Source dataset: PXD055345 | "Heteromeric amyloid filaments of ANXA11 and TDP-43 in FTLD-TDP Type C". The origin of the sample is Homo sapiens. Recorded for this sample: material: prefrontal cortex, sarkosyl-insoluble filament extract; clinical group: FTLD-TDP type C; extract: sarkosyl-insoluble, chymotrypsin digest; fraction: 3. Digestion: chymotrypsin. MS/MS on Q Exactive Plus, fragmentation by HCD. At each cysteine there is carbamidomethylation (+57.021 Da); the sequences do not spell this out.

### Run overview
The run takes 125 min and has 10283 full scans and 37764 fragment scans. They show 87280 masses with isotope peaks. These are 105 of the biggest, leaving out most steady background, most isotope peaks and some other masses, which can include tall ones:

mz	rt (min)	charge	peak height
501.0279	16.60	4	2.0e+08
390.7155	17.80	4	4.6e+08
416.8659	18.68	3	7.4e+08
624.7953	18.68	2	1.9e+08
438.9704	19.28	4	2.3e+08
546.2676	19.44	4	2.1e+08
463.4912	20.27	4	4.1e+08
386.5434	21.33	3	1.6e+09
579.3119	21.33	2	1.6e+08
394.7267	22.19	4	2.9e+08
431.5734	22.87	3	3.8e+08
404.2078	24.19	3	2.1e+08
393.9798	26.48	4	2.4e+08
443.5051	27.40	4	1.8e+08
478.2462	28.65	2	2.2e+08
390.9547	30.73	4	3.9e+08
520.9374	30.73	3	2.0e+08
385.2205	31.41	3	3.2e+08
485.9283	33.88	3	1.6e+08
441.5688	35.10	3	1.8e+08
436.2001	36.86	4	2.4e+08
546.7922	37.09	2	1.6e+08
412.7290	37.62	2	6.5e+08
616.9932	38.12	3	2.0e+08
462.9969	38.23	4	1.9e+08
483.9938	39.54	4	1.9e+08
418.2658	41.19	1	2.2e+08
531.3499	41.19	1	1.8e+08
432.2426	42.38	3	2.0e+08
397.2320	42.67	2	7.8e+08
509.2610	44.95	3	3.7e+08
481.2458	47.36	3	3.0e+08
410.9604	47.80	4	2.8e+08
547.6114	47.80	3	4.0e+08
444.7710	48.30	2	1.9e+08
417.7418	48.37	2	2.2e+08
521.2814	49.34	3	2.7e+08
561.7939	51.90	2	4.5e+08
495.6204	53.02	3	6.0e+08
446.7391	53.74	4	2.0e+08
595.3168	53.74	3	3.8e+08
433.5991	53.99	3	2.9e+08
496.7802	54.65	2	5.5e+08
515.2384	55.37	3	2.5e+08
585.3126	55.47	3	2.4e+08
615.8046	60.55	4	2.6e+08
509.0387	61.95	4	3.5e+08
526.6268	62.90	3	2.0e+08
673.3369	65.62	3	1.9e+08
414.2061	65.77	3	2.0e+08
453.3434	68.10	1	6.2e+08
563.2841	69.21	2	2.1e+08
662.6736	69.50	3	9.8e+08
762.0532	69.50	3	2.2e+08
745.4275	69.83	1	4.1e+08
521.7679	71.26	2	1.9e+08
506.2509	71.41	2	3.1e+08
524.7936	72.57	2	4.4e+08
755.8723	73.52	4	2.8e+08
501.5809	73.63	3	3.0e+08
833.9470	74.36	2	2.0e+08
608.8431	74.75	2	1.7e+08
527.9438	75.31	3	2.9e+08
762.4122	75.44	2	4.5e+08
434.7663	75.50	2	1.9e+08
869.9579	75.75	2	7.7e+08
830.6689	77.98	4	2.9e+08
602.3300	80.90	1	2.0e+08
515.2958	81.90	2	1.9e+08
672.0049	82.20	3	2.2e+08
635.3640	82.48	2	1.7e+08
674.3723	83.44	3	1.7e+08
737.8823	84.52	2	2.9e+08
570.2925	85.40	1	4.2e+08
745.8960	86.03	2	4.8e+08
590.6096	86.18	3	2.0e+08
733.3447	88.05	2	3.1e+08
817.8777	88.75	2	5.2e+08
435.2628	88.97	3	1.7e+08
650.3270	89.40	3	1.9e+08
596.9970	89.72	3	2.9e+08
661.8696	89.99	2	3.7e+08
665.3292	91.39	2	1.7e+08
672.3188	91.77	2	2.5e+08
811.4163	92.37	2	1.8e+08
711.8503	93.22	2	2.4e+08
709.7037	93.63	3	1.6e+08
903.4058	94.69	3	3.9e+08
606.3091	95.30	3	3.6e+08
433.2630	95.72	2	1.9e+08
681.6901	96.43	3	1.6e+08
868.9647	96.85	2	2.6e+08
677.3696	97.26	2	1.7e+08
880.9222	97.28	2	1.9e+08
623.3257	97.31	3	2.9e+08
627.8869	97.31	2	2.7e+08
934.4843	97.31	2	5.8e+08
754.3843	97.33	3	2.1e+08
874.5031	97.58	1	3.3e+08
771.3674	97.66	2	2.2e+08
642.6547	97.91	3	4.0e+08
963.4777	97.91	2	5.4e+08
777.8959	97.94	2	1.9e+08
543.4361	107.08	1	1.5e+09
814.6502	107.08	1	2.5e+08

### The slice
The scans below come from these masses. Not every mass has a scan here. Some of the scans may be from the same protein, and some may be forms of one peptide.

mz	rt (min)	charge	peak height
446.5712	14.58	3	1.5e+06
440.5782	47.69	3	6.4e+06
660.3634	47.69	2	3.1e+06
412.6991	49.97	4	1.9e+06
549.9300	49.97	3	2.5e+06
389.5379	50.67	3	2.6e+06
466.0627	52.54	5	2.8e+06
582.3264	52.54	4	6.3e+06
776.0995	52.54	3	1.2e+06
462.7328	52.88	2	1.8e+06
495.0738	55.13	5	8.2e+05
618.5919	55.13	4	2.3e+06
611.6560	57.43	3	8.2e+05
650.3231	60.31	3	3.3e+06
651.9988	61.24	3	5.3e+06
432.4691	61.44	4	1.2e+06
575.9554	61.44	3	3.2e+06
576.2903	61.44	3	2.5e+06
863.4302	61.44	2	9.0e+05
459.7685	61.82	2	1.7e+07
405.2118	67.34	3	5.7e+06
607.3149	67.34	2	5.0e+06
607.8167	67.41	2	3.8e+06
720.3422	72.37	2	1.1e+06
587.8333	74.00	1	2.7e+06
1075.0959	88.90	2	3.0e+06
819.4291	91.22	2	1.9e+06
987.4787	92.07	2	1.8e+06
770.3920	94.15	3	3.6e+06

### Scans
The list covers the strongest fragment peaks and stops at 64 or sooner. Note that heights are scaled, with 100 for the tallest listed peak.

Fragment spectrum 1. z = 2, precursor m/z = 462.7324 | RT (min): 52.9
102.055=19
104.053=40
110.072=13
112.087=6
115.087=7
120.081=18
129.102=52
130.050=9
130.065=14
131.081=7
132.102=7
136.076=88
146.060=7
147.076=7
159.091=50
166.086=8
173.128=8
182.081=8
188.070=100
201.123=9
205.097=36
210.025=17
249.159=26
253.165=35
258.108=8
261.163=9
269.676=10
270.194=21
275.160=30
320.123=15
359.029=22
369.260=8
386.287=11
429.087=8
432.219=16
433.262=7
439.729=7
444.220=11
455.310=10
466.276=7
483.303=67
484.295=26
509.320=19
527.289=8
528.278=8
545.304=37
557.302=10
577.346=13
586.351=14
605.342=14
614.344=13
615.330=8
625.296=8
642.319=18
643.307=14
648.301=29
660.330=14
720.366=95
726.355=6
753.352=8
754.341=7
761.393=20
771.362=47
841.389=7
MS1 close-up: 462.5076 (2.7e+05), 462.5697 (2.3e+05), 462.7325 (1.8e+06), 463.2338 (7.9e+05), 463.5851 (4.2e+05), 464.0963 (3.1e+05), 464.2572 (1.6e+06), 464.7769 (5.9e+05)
Fragment assignments: 205.10: y1, 320.12: y2, 648.30: y5, 761.39: y6, 605.34: b5, 720.37: b6, 249.16: a2, 577.35: a5, 444.22: int RTAD, 112.09: immonium R-NH3, 136.08: immonium Y, 159.09: immonium W
Plausible peptides:
- YLRTADW (prob. 0.99)
Protein: PH and SEC7 domain-containing protein 1 (PSD, A5PKW4)

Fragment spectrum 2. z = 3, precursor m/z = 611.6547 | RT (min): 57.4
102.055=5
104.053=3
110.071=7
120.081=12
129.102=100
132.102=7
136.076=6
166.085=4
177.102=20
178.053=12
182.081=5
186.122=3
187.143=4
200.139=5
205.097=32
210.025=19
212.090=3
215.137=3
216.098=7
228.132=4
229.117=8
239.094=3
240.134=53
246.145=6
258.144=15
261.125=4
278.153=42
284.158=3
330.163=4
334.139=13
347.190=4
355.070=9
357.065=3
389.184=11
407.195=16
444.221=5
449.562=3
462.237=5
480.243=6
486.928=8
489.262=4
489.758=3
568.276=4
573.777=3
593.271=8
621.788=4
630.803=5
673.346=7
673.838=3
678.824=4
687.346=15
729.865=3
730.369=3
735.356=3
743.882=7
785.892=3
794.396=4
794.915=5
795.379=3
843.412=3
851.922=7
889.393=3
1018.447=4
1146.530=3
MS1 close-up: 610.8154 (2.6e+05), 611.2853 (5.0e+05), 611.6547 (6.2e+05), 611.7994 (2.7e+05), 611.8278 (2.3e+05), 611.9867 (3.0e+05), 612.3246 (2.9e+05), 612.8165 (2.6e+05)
Fragment assignments: 132.10: y1, 246.15: y2, 347.19: y3, 1018.45: b8, 1146.53: b9, 573.78: b9++, 630.80: b10++, 687.35: b11++, 743.88: b12++, 794.40: b13++, 228.13: y2-H2O, 229.12: y2-NH3, 330.16: y3-NH3, 621.79: b10-H2O++, 678.82: b11-NH3++, 735.36: b12-NH3++, 785.89: b13-NH3++, 102.06: immonium E, 104.05: immonium M
Plausible peptides:
- RKEMTNEEKNIITNL (prob. 0.90)
Protein: DNA topoisomerase 1 (TOP1, P11387)

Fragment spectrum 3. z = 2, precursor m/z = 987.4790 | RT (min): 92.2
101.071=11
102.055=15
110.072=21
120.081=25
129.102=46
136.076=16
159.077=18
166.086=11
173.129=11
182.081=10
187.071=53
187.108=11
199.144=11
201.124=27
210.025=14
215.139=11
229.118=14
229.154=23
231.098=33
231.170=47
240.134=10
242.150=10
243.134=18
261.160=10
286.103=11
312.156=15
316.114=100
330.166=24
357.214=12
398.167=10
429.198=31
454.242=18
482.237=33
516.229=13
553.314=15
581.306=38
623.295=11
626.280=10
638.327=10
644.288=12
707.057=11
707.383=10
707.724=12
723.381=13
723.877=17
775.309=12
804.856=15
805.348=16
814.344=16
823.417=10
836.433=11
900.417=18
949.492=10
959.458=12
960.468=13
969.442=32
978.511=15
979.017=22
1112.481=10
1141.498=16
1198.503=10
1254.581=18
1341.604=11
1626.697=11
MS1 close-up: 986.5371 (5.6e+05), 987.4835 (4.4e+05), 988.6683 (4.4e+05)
Fragment assignments: 231.17: y2, 187.07: b2, 316.11: b3, 429.20: b4, 516.23: b5, 644.29: b6, 1141.50: b10, 1254.58: b11, 1341.60: b12, 626.28: b6-H2O, 1626.70: b15-H2O, 814.34: b15-NH3++, 159.08: a2, 312.16: int ELS-H2O, 330.17: int ELS, 101.07: immonium Q, 102.06: immonium E, 110.07: immonium H
Plausible peptides:
- DAELSQMQTHISDTSVVL (prob. 0.99)
Protein: Keratin, type II cytoskeletal 6A (KRT6A, P02538) (or a close relative), a common contaminant

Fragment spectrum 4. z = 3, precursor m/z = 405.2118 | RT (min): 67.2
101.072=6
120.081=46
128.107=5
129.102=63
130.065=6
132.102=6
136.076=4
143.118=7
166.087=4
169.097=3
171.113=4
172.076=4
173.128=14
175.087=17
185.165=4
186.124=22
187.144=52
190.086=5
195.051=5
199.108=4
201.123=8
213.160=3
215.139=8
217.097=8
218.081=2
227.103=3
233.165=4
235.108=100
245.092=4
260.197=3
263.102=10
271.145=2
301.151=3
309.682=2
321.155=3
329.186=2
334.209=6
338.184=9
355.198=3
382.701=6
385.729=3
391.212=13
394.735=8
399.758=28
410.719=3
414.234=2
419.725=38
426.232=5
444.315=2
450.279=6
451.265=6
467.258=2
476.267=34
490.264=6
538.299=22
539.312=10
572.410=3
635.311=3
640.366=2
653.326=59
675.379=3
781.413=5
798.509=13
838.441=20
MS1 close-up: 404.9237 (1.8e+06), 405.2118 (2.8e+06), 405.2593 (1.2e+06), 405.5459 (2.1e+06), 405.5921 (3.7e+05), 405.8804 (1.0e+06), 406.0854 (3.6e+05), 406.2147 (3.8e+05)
Fragment assignments: 338.18: y2, 451.27: y3, 538.30: y4, 653.33: y5, 781.41: y6, 391.21: y6++, 838.44: y7, 419.73: y7++, 476.27: y8++, 263.10: b2, 321.16: y2-NH3, 635.31: y5-H2O, 382.70: y6-NH3++, 410.72: y7-H2O++, 467.26: y8-H2O++, 245.09: b2-H2O, 235.11: a2, 143.12: int LG-CO, 171.11: int LG, 173.13: int SI-CO, 186.12: int GK, 201.12: int SI, 301.15: int GKD, 414.23: int LGKD, 120.08: immonium F, 136.08: immonium Y
Plausible peptides:
- DFLGKDSIRY (prob. 0.99)
Protein: DNA topoisomerase 1 (TOP1, P11387)

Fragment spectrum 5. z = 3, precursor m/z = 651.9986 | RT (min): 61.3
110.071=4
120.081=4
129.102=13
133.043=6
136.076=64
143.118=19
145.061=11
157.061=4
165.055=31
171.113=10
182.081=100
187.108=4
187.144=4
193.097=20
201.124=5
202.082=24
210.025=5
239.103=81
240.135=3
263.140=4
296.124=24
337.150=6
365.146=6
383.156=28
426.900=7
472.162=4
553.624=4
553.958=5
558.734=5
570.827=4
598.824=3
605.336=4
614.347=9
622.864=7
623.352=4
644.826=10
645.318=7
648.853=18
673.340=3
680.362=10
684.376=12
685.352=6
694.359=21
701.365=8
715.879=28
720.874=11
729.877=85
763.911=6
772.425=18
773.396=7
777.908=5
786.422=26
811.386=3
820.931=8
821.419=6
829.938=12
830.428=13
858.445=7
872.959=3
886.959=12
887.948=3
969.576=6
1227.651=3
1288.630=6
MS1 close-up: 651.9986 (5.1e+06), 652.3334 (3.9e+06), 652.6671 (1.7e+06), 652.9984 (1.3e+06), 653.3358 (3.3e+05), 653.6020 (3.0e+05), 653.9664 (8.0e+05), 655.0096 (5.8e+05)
Fragment assignments: 182.08: y1, 239.10: y2, 296.12: y3, 383.16: y4, 171.11: b2, 969.58: b10, 570.83: b13++, 614.35: b14++, 694.36: b15++, 729.88: b16++, 786.42: b17++, 829.94: b18++, 858.45: b19++, 886.96: b20++, 365.15: y4-H2O, 605.34: b14-H2O++, 685.35: b15-H2O++, 720.87: b16-H2O++, 777.91: b17-NH3++, 820.93: b18-H2O++, 821.42: b18-NH3++, 143.12: a2, 145.06: int GS, 201.12: int IS, 202.08: int GGS, 133.04: immonium C(cam), 136.08: immonium Y
Plausible peptides:
- GLGGSKRISIGGGSCAISGGY (prob. 0.99)
Protein: Keratin, type II cytoskeletal 6A (KRT6A, P02538) (or a close relative), a common contaminant

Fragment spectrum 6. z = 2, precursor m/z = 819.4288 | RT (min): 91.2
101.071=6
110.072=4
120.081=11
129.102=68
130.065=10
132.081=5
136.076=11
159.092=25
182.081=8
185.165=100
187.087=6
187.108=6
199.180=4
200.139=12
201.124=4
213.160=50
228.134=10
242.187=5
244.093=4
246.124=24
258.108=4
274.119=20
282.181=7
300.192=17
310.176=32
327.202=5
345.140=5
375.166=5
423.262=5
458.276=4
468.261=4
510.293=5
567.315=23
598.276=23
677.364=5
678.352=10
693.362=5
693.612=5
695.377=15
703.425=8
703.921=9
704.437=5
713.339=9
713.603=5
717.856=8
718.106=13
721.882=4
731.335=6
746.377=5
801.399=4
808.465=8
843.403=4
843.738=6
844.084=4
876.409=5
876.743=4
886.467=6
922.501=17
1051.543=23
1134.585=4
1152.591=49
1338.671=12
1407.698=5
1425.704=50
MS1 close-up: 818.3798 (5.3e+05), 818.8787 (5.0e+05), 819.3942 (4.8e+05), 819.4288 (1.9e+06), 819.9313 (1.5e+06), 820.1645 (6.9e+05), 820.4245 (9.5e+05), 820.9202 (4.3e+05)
Fragment assignments: 182.08: y1, 310.18: y2, 423.26: y3, 510.29: y4, 567.32: y5, 695.38: y6, 808.47: y7, 922.50: y8, 1051.54: y9, 1152.59: y10, 1338.67: y11, 1425.70: y12, 213.16: b2, 300.19: b3, 677.36: y6-H2O, 678.35: y6-NH3, 1134.59: y10-H2O, 1407.70: y12-H2O, 282.18: b3-H2O, 468.26: b4-H2O, 185.17: a2, 187.11: int VS, 200.14: int NI-CO, 201.12: int SI, 228.13: int NI, 242.19: int IK, 244.09: int EN, 246.12: int SW-CO, 274.12: int SW, 345.14: int TEN, 375.17: int SWT, 101.07: immonium Q, 136.08: immonium Y, 159.09: immonium W
Plausible peptides:
- LVSWTENIQGSIKY (prob. 0.99)
Protein: DNA topoisomerase 1 (TOP1, P11387)

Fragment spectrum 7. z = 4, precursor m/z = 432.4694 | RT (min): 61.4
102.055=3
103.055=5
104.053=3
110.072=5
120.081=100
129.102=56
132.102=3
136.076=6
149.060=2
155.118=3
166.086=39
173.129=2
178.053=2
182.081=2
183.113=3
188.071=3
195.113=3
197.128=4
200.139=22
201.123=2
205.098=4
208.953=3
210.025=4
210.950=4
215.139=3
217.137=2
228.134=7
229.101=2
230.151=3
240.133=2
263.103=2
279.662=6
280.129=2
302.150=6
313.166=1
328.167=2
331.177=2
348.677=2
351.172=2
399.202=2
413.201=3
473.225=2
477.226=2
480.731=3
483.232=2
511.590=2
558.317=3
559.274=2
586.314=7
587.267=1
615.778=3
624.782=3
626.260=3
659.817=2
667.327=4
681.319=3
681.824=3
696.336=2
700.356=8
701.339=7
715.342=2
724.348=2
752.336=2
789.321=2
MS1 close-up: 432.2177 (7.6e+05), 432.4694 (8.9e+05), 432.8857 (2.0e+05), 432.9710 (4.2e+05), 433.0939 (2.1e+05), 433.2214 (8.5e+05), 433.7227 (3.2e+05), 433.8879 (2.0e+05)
Fragment assignments: 166.09: y1, 200.14: b2, 331.18: b3, 696.34: b6, 348.68: b6++, 413.20: b7++, 659.82: b11++, 724.35: b12++, 483.23: b12+++, 183.11: b2-NH3, 313.17: b3-H2O, 587.27: b10-NH3++, 715.34: b12-H2O++, 230.15: int TK, 102.06: immonium E, 104.05: immonium M, 110.07: immonium H, 120.08: immonium F, 136.08: immonium Y
Plausible peptides:
- AKMLDHEYTTKEIF selected as M+1 (prob. 0.99)
Protein: DNA topoisomerase 1 (TOP1, P11387)

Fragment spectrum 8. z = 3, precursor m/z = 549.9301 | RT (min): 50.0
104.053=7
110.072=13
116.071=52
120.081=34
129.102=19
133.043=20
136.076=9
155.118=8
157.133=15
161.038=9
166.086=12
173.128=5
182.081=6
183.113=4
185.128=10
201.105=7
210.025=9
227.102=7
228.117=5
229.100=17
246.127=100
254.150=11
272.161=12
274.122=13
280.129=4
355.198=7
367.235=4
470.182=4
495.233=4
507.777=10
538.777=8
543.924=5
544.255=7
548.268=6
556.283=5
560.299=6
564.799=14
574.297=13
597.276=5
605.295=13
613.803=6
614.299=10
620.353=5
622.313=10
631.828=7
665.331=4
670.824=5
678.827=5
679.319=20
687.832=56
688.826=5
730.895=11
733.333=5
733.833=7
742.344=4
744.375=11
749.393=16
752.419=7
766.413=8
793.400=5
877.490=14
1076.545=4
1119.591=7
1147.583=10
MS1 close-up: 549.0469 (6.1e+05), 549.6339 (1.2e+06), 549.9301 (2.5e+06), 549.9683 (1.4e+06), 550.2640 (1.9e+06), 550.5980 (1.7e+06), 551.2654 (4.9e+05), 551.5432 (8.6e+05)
Fragment assignments: 166.09: y1, 280.13: y2, 620.35: y5, 749.39: y6, 877.49: y7, 507.78: y8++, 564.80: y9++, 622.31: y10++, 687.83: y11++, 744.38: y12++, 274.12: b2, 556.28: y9-NH3++, 613.80: y10-NH3++, 678.83: y11-H2O++, 679.32: y11-NH3++, 733.33: b12-NH3++, 133.04: a1, 246.13: a2, 543.92: p-H2O+++, 544.26: p-NH3+++, 157.13: int IA-CO, 185.13: int IA, 495.23: int DNHK, 104.05: immonium M, 110.07: immonium H, 120.08: immonium F, 733.83: b12-NH3++ M+1
Plausible peptides:
- CIMDNHKERIANF (prob. 0.99)
Protein: DNA topoisomerase 1 (TOP1, P11387)

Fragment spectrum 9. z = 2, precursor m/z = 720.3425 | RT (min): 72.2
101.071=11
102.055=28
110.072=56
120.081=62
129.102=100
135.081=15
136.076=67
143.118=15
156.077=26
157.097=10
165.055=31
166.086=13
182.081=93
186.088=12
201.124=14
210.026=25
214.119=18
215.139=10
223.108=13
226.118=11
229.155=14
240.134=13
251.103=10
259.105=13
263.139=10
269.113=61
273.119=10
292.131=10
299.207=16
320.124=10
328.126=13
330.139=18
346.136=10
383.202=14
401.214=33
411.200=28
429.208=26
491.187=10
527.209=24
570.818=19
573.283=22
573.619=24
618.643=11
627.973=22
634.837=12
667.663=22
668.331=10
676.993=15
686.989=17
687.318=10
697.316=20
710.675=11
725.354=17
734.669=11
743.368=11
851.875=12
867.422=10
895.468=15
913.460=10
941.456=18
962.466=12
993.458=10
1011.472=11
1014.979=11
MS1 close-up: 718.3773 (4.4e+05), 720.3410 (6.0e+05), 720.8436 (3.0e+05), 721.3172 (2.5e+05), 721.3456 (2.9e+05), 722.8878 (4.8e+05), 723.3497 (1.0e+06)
Fragment assignments: 182.08: y1, 269.11: y2, 527.21: y6, 697.32: y8, 867.42: y10, 1011.47: y12, 186.09: b3, 273.12: b4, 330.14: b5, 429.21: b6, 743.37: b10, 251.10: y2-H2O, 993.46: y12-H2O, 411.20: b6-H2O, 725.35: b10-H2O, 895.47: b12-H2O, 401.21: a6, 214.12: int GVG, 259.11: int GGGS, 136.08: immonium Y
Plausible peptides:
- GGASGVGSGLGLGGGSSY (prob. 0.99)
Protein: Keratin, type II cytoskeletal 6A (KRT6A, P02538) (or a close relative), a common contaminant

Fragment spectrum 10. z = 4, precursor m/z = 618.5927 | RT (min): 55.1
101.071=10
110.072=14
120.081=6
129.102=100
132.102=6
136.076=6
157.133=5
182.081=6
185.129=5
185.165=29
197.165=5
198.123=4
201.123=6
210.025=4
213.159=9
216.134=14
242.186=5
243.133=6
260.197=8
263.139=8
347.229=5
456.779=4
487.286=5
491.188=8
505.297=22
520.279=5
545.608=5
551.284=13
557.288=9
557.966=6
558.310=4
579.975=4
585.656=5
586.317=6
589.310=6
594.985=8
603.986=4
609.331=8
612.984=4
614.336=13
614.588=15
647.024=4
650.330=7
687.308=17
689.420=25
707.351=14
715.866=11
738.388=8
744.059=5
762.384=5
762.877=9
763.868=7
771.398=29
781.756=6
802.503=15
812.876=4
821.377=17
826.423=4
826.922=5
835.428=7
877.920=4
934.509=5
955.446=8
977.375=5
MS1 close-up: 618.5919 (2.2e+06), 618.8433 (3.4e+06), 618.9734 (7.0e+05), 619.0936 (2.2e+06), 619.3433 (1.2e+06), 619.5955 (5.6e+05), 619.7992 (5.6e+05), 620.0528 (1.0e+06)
Fragment assignments: 132.10: y1, 260.20: y2, 347.23: y3, 505.30: y5, 689.42: y7, 802.50: y8, 744.06: y20+++, 781.76: y21+++, 242.19: b2, 650.33: b11++, 707.35: b12++, 771.40: b13++, 835.43: b14++, 557.29: b14+++, 594.99: b15+++, 487.29: y5-H2O, 456.78: y9-H2O++, 826.42: b14-H2O++, 826.92: b14-NH3++, 614.34: p-NH3++++, 101.07: immonium Q, 614.59: p-NH3++++ M+1
Plausible peptides:
- KLEVQATDREENKQIALGTSKL (prob. 0.99)
Protein: DNA topoisomerase 1 (TOP1, P11387)

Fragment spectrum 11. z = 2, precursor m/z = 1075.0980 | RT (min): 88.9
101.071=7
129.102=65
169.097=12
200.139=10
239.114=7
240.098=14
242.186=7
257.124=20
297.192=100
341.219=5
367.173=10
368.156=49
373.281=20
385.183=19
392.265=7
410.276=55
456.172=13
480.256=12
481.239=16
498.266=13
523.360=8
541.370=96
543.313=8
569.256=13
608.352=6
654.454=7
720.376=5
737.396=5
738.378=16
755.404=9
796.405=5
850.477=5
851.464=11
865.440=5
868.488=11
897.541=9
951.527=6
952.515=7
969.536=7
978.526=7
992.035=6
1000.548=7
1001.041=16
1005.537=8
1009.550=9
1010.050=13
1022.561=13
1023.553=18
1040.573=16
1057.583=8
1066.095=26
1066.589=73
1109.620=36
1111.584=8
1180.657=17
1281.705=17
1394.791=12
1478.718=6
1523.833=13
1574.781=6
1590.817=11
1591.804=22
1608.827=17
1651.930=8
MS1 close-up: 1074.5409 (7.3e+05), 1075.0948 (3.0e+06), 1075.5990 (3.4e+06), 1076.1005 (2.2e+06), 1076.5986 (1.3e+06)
Fragment assignments: 373.28: y3, 541.37: y5, 654.45: y6, 897.54: y8, 1109.62: y10, 1180.66: y11, 1281.71: y12, 1394.79: y13, 1523.83: y14, 1651.93: y15, 257.12: b2, 385.18: b3, 498.27: b4, 755.40: b6, 868.49: b7, 969.54: b8, 1040.57: b9, 1608.83: b14, 1009.55: b18++, 239.11: b2-H2O, 240.10: b2-NH3, 367.17: b3-H2O, 368.16: b3-NH3, 480.26: b4-H2O, 481.24: b4-NH3, 608.35: b5-H2O, 737.40: b6-H2O, 738.38: b6-NH3, 850.48: b7-H2O, 851.46: b7-NH3, 951.53: b8-H2O, 952.52: b8-NH3, 1022.56: b9-H2O, 1023.55: b9-NH3, 1478.72: b13-NH3, 1590.82: b14-H2O, 1591.80: b14-NH3, 796.41: b14-NH3++, 1000.55: b18-H2O++, 1001.04: b18-NH3++, 101.07: a1, 1066.10: p-H2O++, 1066.59: p-NH3++, 169.10: int AP, 200.14: int AK, 242.19: int LK, 297.19: int PAK, 410.28: int IPAK, 456.17: int PDEN, 569.26: int PDENI, 1010.05: b18++ M+1
Plausible peptides:
- QQQLKELTAPDENIPAKIL (prob. 0.99)
Protein: DNA topoisomerase 1 (TOP1, P11387)

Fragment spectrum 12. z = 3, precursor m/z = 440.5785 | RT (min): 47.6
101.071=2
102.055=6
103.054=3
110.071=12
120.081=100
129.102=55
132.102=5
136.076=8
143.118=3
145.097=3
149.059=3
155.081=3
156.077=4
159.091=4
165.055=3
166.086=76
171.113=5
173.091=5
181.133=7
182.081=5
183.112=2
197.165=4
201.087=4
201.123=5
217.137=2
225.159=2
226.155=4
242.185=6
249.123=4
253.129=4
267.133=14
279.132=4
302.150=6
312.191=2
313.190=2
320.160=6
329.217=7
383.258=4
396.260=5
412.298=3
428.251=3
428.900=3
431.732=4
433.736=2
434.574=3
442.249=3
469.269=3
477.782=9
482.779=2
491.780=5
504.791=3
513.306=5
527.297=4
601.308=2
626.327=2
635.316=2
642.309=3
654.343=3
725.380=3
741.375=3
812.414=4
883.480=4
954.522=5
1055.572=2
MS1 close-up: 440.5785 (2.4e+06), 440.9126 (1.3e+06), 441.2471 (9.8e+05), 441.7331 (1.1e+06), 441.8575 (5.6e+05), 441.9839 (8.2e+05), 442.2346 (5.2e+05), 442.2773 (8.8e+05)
Fragment assignments: 166.09: y1, 267.13: y2, 242.19: b2, 329.22: b3, 883.48: b8, 442.25: b8++, 491.78: b9++, 527.30: b10++, 249.12: y2-H2O, 320.16: y3-H2O, 225.16: b2-NH3, 312.19: b3-NH3, 433.74: b8-NH3++, 482.78: b9-H2O++, 434.57: p-H2O+++, 143.12: int VA-CO, 145.10: int AT-CO, 155.08: int AT-H2O, 171.11: int VA, 173.09: int AT, 183.11: int LS-H2O, 201.09: int AE, 201.12: int LS, 226.16: int PK, 654.34: int PKAEEV, 102.06: immonium E, 120.08: immonium F
Plausible peptides:
- KLSPKAEEVATF (prob. 0.99)
Protein: DNA topoisomerase 1 (TOP1, P11387)

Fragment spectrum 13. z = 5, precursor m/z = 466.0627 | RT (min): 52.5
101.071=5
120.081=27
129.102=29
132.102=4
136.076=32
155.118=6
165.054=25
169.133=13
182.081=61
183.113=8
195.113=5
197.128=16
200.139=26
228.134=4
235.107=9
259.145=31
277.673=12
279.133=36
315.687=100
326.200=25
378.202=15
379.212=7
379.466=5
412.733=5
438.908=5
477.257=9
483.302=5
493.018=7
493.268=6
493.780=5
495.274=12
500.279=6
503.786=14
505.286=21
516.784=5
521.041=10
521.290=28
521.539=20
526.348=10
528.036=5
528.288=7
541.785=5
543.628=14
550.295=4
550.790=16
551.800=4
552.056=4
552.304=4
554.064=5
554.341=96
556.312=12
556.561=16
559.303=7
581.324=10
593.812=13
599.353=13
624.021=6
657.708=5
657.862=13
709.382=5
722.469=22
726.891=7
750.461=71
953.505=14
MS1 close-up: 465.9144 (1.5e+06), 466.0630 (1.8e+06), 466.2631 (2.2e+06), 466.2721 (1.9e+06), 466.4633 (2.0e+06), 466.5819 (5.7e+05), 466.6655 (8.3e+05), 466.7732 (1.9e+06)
Fragment assignments: 132.10: y1, 315.69: y5++, 593.81: y10++, 657.86: y11++, 438.91: y11+++, 505.29: y13+++, 543.63: y14+++, 581.32: y15+++, 624.02: y16+++, 657.71: y17+++, 228.13: b2, 200.14: a2, 101.07: immonium Q
Plausible peptides:
- NLQTKIDAKKEQLADARRDL (prob. 0.99)
Protein: DNA topoisomerase 1 (TOP1, P11387)

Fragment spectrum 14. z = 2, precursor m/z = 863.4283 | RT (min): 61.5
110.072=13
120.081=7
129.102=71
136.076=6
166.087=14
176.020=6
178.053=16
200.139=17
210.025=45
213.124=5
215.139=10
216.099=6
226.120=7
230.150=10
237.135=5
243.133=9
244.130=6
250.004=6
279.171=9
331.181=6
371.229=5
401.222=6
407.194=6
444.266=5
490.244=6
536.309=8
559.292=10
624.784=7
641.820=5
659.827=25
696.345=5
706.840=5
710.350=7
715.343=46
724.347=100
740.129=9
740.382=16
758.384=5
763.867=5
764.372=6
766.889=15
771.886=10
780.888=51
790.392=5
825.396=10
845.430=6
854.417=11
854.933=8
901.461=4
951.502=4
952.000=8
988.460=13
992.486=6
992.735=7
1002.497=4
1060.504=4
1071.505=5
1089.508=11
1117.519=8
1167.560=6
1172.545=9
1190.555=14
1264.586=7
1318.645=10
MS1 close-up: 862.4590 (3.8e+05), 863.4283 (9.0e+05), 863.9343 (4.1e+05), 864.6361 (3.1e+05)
Fragment assignments: 166.09: y1, 279.17: y2, 536.31: y4, 901.46: y7, 1167.56: y9, 763.87: y12++, 200.14: b2, 331.18: b3, 444.27: b4, 559.29: b5, 696.35: b6, 825.40: b7, 988.46: b8, 1089.51: b9, 1190.56: b10, 1318.65: b11, 659.83: b11++, 724.35: b12++, 780.89: b13++, 1264.59: y10-H2O, 1071.51: b9-H2O, 1172.55: b10-H2O, 715.34: b12-H2O++, 771.89: b13-H2O++, 854.42: p-H2O++, 215.14: int EI-CO, 230.15: int TK, 243.13: int EI, 371.23: int KEI, 110.07: immonium H, 120.08: immonium F, 136.08: immonium Y, 764.37: y12++ M+1
Plausible peptides:
- AKMLDHEYTTKEIF (prob. 0.98)
Protein: DNA topoisomerase 1 (TOP1, P11387)

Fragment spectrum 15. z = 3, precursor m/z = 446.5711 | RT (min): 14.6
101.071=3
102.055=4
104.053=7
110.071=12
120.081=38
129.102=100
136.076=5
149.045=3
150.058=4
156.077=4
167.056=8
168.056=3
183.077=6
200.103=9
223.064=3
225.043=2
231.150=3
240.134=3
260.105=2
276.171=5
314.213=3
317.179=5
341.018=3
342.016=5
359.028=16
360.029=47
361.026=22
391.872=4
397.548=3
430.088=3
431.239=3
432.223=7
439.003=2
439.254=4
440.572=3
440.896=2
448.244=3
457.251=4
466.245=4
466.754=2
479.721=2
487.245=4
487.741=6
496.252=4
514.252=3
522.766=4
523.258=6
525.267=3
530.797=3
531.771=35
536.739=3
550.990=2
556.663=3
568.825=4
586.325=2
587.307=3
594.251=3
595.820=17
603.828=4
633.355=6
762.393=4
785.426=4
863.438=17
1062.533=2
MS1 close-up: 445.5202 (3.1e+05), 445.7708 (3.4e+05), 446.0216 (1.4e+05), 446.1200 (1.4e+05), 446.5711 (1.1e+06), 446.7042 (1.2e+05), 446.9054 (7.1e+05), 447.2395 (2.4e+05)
Fragment assignments: 150.06: y1, 633.36: y5, 317.18: y5++, 762.39: y6, 863.44: y7, 432.22: y7++, 496.25: y8++, 1062.53: y9, 531.77: y9++, 595.82: y10++, 397.55: y10+++, 276.17: b2, 466.75: b8++, 530.80: b9++, 260.11: y2-H2O, 487.25: y8-H2O++, 487.74: y8-NH3++, 522.77: y9-H2O++, 523.26: y9-NH3++, 587.31: y10-NH3++, 457.25: b4-H2O, 440.57: p-H2O+++, 440.90: p-NH3+++, 101.07: immonium Q, 102.06: immonium E, 104.05: immonium M, 120.08: immonium F
Plausible peptides:
- FKAQTEARKQM (prob. 0.99)
Protein: DNA topoisomerase 1 (TOP1, P11387)

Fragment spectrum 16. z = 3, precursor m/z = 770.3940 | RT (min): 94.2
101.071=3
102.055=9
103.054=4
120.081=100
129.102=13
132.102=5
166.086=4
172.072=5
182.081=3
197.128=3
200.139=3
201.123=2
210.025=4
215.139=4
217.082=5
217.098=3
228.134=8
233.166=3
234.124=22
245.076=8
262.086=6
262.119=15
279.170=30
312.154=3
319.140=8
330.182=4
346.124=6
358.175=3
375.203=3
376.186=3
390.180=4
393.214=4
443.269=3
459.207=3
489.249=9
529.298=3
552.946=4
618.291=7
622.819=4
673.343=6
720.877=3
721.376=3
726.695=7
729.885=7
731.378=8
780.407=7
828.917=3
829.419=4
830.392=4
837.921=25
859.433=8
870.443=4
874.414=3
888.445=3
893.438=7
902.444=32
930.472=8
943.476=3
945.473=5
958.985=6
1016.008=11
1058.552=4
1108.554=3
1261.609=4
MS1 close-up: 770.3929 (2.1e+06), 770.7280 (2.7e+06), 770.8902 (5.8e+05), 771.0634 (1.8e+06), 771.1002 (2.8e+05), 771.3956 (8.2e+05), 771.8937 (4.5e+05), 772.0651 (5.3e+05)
Fragment assignments: 132.10: y1, 279.17: y2, 393.21: y3, 262.09: b2, 390.18: b3, 489.25: b4, 618.29: b5, 731.38: b6, 859.43: b7, 930.47: b8, 622.82: b11++, 673.34: b12++, 729.89: b13++, 780.41: b14++, 837.92: b15++, 902.44: b16++, 958.99: b17++, 1016.01: b18++, 375.20: y3-H2O, 376.19: y3-NH3, 720.88: b13-H2O++, 721.38: b13-NH3++, 828.92: b15-H2O++, 893.44: b16-H2O++, 197.13: int TL-H2O, 200.14: int AK, 215.14: int TL, 217.08: int DT, 228.13: int IN, 234.12: int NF-CO, 245.08: int DE, 262.12: int NF, 346.12: int TDE, 459.21: int LTDE, 101.07: immonium Q, 102.06: immonium E, 120.08: immonium F, 829.42: b15-H2O++ M+1
Plausible peptides:
- M[+15.9949]NKVELQAKADTLTDEINFL (prob. 0.99)
Protein: Keratin, type II cytoskeletal 6A (KRT6A, P02538) (or a close relative), a common contaminant

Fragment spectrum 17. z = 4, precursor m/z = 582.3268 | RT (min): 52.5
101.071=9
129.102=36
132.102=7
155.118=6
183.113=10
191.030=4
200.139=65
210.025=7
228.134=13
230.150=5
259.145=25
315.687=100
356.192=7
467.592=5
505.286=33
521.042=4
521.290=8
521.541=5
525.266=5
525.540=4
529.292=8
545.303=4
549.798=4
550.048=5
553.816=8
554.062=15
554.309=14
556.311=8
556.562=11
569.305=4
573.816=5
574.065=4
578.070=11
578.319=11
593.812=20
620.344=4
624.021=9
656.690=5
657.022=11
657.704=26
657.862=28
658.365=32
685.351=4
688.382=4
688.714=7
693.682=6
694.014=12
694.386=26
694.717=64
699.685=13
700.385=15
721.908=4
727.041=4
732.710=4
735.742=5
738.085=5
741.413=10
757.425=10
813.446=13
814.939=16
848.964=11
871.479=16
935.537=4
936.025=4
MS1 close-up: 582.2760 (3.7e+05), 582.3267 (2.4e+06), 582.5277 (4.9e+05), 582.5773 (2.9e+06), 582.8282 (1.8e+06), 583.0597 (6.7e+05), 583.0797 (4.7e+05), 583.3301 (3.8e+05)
The same neutral mass as scan 13, in a different charge state and at about the same time. Recurring here: scan 13's b2, y1, y5++, y10++, y11++, y13+++, y16+++ and y17+++.
Fragment assignments: 132.10: y1, 315.69: y5++, 529.29: y9++, 593.81: y10++, 657.86: y11++, 721.91: y12++, 757.43: y13++, 505.29: y13+++, 814.94: y14++, 871.48: y15++, 935.54: y16++, 624.02: y16+++, 657.70: y17+++, 700.39: y18+++, 738.09: y19+++, 553.82: y19++++, 228.13: b2, 356.19: b3, 813.45: b7, 848.96: b15++, 200.14: a2, 578.07: p-NH3++++, 230.15: int TK, 101.07: immonium Q, 578.32: p-NH3++++ M+1, 658.37: y11++ M+1
Plausible peptides:
- NLQTKIDAKKEQLADARRDL (prob. 0.99)
Protein: DNA topoisomerase 1 (TOP1, P11387)

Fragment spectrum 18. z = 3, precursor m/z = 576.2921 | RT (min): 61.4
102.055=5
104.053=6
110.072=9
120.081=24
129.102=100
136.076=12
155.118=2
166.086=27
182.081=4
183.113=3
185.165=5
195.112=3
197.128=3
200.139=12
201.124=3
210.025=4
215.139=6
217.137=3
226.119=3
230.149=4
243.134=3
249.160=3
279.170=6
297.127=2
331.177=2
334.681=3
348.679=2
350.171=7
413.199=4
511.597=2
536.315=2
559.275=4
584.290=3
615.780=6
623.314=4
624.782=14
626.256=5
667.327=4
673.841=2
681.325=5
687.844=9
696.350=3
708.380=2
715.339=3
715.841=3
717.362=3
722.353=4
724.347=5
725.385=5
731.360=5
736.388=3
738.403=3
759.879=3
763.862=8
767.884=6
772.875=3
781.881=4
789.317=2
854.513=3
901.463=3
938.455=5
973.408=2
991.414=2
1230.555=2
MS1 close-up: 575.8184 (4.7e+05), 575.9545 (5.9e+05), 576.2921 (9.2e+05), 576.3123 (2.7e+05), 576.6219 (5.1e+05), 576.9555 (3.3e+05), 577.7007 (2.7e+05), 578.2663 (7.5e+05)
Fragment assignments: 166.09: y1, 279.17: y2, 738.40: y6, 901.46: y7, 584.29: y9++, 763.86: y12++, 200.14: b2, 331.18: b3, 696.35: b6, 348.68: b6++, 413.20: b7++, 724.35: b12++, 183.11: b2-NH3, 715.34: b12-H2O++, 715.84: b12-NH3++, 102.06: immonium E, 104.05: immonium M, 110.07: immonium H, 120.08: immonium F, 136.08: immonium Y
Plausible peptides:
- AKMLDHEYTTKEIF selected as M+1 (prob. 0.99)
Protein: DNA topoisomerase 1 (TOP1, P11387)

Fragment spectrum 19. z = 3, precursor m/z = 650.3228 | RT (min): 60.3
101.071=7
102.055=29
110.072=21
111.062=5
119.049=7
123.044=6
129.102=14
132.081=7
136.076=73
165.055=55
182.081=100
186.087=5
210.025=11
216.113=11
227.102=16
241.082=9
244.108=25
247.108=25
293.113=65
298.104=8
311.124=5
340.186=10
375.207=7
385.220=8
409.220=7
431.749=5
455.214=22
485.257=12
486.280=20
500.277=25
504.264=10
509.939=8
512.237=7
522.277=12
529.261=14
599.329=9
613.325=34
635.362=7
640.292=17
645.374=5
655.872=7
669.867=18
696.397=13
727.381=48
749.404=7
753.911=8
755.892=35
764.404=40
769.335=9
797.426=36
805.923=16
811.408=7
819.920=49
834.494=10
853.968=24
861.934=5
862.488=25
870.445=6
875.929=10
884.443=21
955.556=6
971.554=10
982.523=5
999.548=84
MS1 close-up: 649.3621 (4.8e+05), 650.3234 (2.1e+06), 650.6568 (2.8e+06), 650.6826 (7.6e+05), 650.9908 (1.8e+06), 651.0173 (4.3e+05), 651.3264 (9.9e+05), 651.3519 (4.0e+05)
Fragment assignments: 182.08: y1, 311.12: y2, 385.22: b3, 522.28: b4, 635.36: b5, 749.40: b6, 375.21: b6++, 862.49: b7, 431.75: b7++, 999.55: b8, 500.28: b8++, 613.33: b10++, 669.87: b11++, 727.38: b12++, 755.89: b13++, 819.92: b14++, 884.44: b15++, 293.11: y2-H2O, 504.26: b4-H2O, 982.52: b8-NH3, 811.41: b14-NH3++, 875.93: b15-NH3++, 834.49: a7, 971.55: a8, 186.09: int GQ, 227.10: int PE, 340.19: int PEL, 455.21: int PELD, 512.24: int PELDG, 640.29: int PELDGQ, 101.07: immonium Q, 102.06: immonium E, 110.07: immonium H, 136.08: immonium Y
Plausible peptides:
- RVEHINLHPELDGQEY (prob. 0.99)
Protein: DNA topoisomerase 1 (TOP1, P11387)

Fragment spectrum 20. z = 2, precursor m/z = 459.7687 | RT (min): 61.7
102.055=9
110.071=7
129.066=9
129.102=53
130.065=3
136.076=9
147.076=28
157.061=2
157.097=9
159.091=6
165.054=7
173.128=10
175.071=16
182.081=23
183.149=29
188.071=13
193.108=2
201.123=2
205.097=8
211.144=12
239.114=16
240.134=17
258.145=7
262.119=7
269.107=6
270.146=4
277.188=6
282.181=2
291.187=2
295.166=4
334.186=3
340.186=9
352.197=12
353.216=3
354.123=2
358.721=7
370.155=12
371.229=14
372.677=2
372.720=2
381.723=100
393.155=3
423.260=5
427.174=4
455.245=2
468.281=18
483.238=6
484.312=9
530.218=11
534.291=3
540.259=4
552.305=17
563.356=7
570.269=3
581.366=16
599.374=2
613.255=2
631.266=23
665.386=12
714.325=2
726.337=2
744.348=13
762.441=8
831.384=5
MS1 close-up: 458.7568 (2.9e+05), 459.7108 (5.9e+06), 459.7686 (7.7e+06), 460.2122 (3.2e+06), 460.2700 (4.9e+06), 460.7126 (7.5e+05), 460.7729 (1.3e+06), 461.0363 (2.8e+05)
Fragment assignments: 182.08: y1, 295.17: y2, 423.26: y3, 552.31: y4, 665.39: y5, 762.44: y6, 381.72: y6++, 157.10: b2, 534.29: y4-H2O, 372.72: y6-H2O++, 129.10: a2, 340.19: int PIE, 353.22: int IEK-H2O, 371.23: int IEK, 468.28: int PIEK, 484.31: int IEKI, 581.37: int PIEKI, 102.06: immonium E, 136.08: immonium Y
Plausible peptides:
- GVPIEKIY (prob. 0.98)
Protein: DNA topoisomerase 1 (TOP1, P11387)
Probably mixed in: SSITHMGW (2+), giving 175.07: b2, 205.10: y1, 262.12: y2, 530.22: y4, 631.27: y5, 714.33: b7, 744.35: y6, 831.38: y7

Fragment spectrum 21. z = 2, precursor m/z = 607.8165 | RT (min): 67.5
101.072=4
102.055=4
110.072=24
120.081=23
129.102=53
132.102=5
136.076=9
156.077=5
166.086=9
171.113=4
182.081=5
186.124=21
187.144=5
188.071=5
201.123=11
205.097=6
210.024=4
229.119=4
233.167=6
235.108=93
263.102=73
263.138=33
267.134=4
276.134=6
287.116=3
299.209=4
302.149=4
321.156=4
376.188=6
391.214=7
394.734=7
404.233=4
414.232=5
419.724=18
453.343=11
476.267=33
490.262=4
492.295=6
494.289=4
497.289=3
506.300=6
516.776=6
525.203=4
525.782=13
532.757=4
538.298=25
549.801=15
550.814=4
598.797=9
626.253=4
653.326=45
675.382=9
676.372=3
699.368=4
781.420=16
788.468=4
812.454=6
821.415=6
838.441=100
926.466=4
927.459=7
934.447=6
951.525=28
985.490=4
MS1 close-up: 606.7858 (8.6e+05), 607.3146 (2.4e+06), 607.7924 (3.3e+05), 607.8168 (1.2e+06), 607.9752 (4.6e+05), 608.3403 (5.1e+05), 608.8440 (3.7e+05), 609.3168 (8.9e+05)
Fragment assignments: 182.08: y1, 538.30: y4, 653.33: y5, 781.42: y6, 391.21: y6++, 838.44: y7, 419.72: y7++, 951.53: y8, 476.27: y8++, 549.80: y9++, 263.10: b2, 376.19: b3, 516.78: b9++, 321.16: y2-NH3, 821.42: y7-NH3, 235.11: a2, 598.80: p-NH3++, 171.11: int LG, 186.12: int GK, 201.12: int SI, 299.21: int LGK, 414.23: int LGKD, 120.08: immonium F, 136.08: immonium Y
Plausible peptides:
- DFLGKDSIRY selected as M+1 (prob. 0.99)
Protein: DNA topoisomerase 1 (TOP1, P11387)

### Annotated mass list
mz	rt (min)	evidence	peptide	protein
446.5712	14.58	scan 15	FKAQTEARKQM	TOP1
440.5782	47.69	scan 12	KLSPKAEEVATF	TOP1
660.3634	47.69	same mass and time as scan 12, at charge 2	KLSPKAEEVATF	TOP1
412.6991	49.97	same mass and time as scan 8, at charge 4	CIMDNHKERIANF	TOP1
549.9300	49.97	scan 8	CIMDNHKERIANF	TOP1
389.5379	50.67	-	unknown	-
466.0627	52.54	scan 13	NLQTKIDAKKEQLADARRDL	TOP1
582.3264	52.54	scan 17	NLQTKIDAKKEQLADARRDL	TOP1
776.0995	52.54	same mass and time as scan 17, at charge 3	NLQTKIDAKKEQLADARRDL	TOP1
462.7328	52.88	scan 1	YLRTADW	PSD
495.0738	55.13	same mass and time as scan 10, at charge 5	KLEVQATDREENKQIALGTSKL	TOP1
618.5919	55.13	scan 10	KLEVQATDREENKQIALGTSKL	TOP1
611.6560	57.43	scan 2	RKEMTNEEKNIITNL	TOP1
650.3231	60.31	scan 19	RVEHINLHPELDGQEY	TOP1
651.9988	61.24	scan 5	GLGGSKRISIGGGSCAISGGY	KRT6A (or a close relative), a contaminant
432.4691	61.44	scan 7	AKMLDHEYTTKEIF selected as M+1	TOP1
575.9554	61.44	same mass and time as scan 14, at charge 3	AKMLDHEYTTKEIF	TOP1
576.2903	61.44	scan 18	AKMLDHEYTTKEIF selected as M+1	TOP1
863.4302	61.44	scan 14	AKMLDHEYTTKEIF	TOP1
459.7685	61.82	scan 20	GVPIEKIY	TOP1
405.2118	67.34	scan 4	DFLGKDSIRY	TOP1
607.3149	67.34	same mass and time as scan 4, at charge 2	DFLGKDSIRY	TOP1
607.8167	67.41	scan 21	DFLGKDSIRY selected as M+1	TOP1
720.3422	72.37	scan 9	GGASGVGSGLGLGGGSSY	KRT6A (or a close relative), a contaminant
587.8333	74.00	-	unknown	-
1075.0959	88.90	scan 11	QQQLKELTAPDENIPAKIL	TOP1
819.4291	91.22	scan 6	LVSWTENIQGSIKY	TOP1
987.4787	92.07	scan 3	DAELSQMQTHISDTSVVL	KRT6A (or a close relative), a contaminant
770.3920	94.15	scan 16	M[+15.9949]NKVELQAKADTLTDEINFL	KRT6A (or a close relative), a contaminant

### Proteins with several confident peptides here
- Scans 2, 4, 6, 7, 8, 10, 11, 12, 13, 14, 15, 17, 18, 19, 20 and 21: 12 peptides of DNA topoisomerase 1 (TOP1, P11387). These scans cover residues 248-259, 261-274, 283-297, 309-319, 341-353, 413-426, 508-523, 528-537, 599-617, 646-665, 700-721 and 737-744 of its 765 residues.
- Scans 3, 5, 9 and 16: 4 peptides of Keratin, type II cytoskeletal 6A (KRT6A, P02538), a common contaminant. These scans cover residues 63-83, 279-298, 303-320 and 498-515 of its 564 residues. Each could also come from a close relative.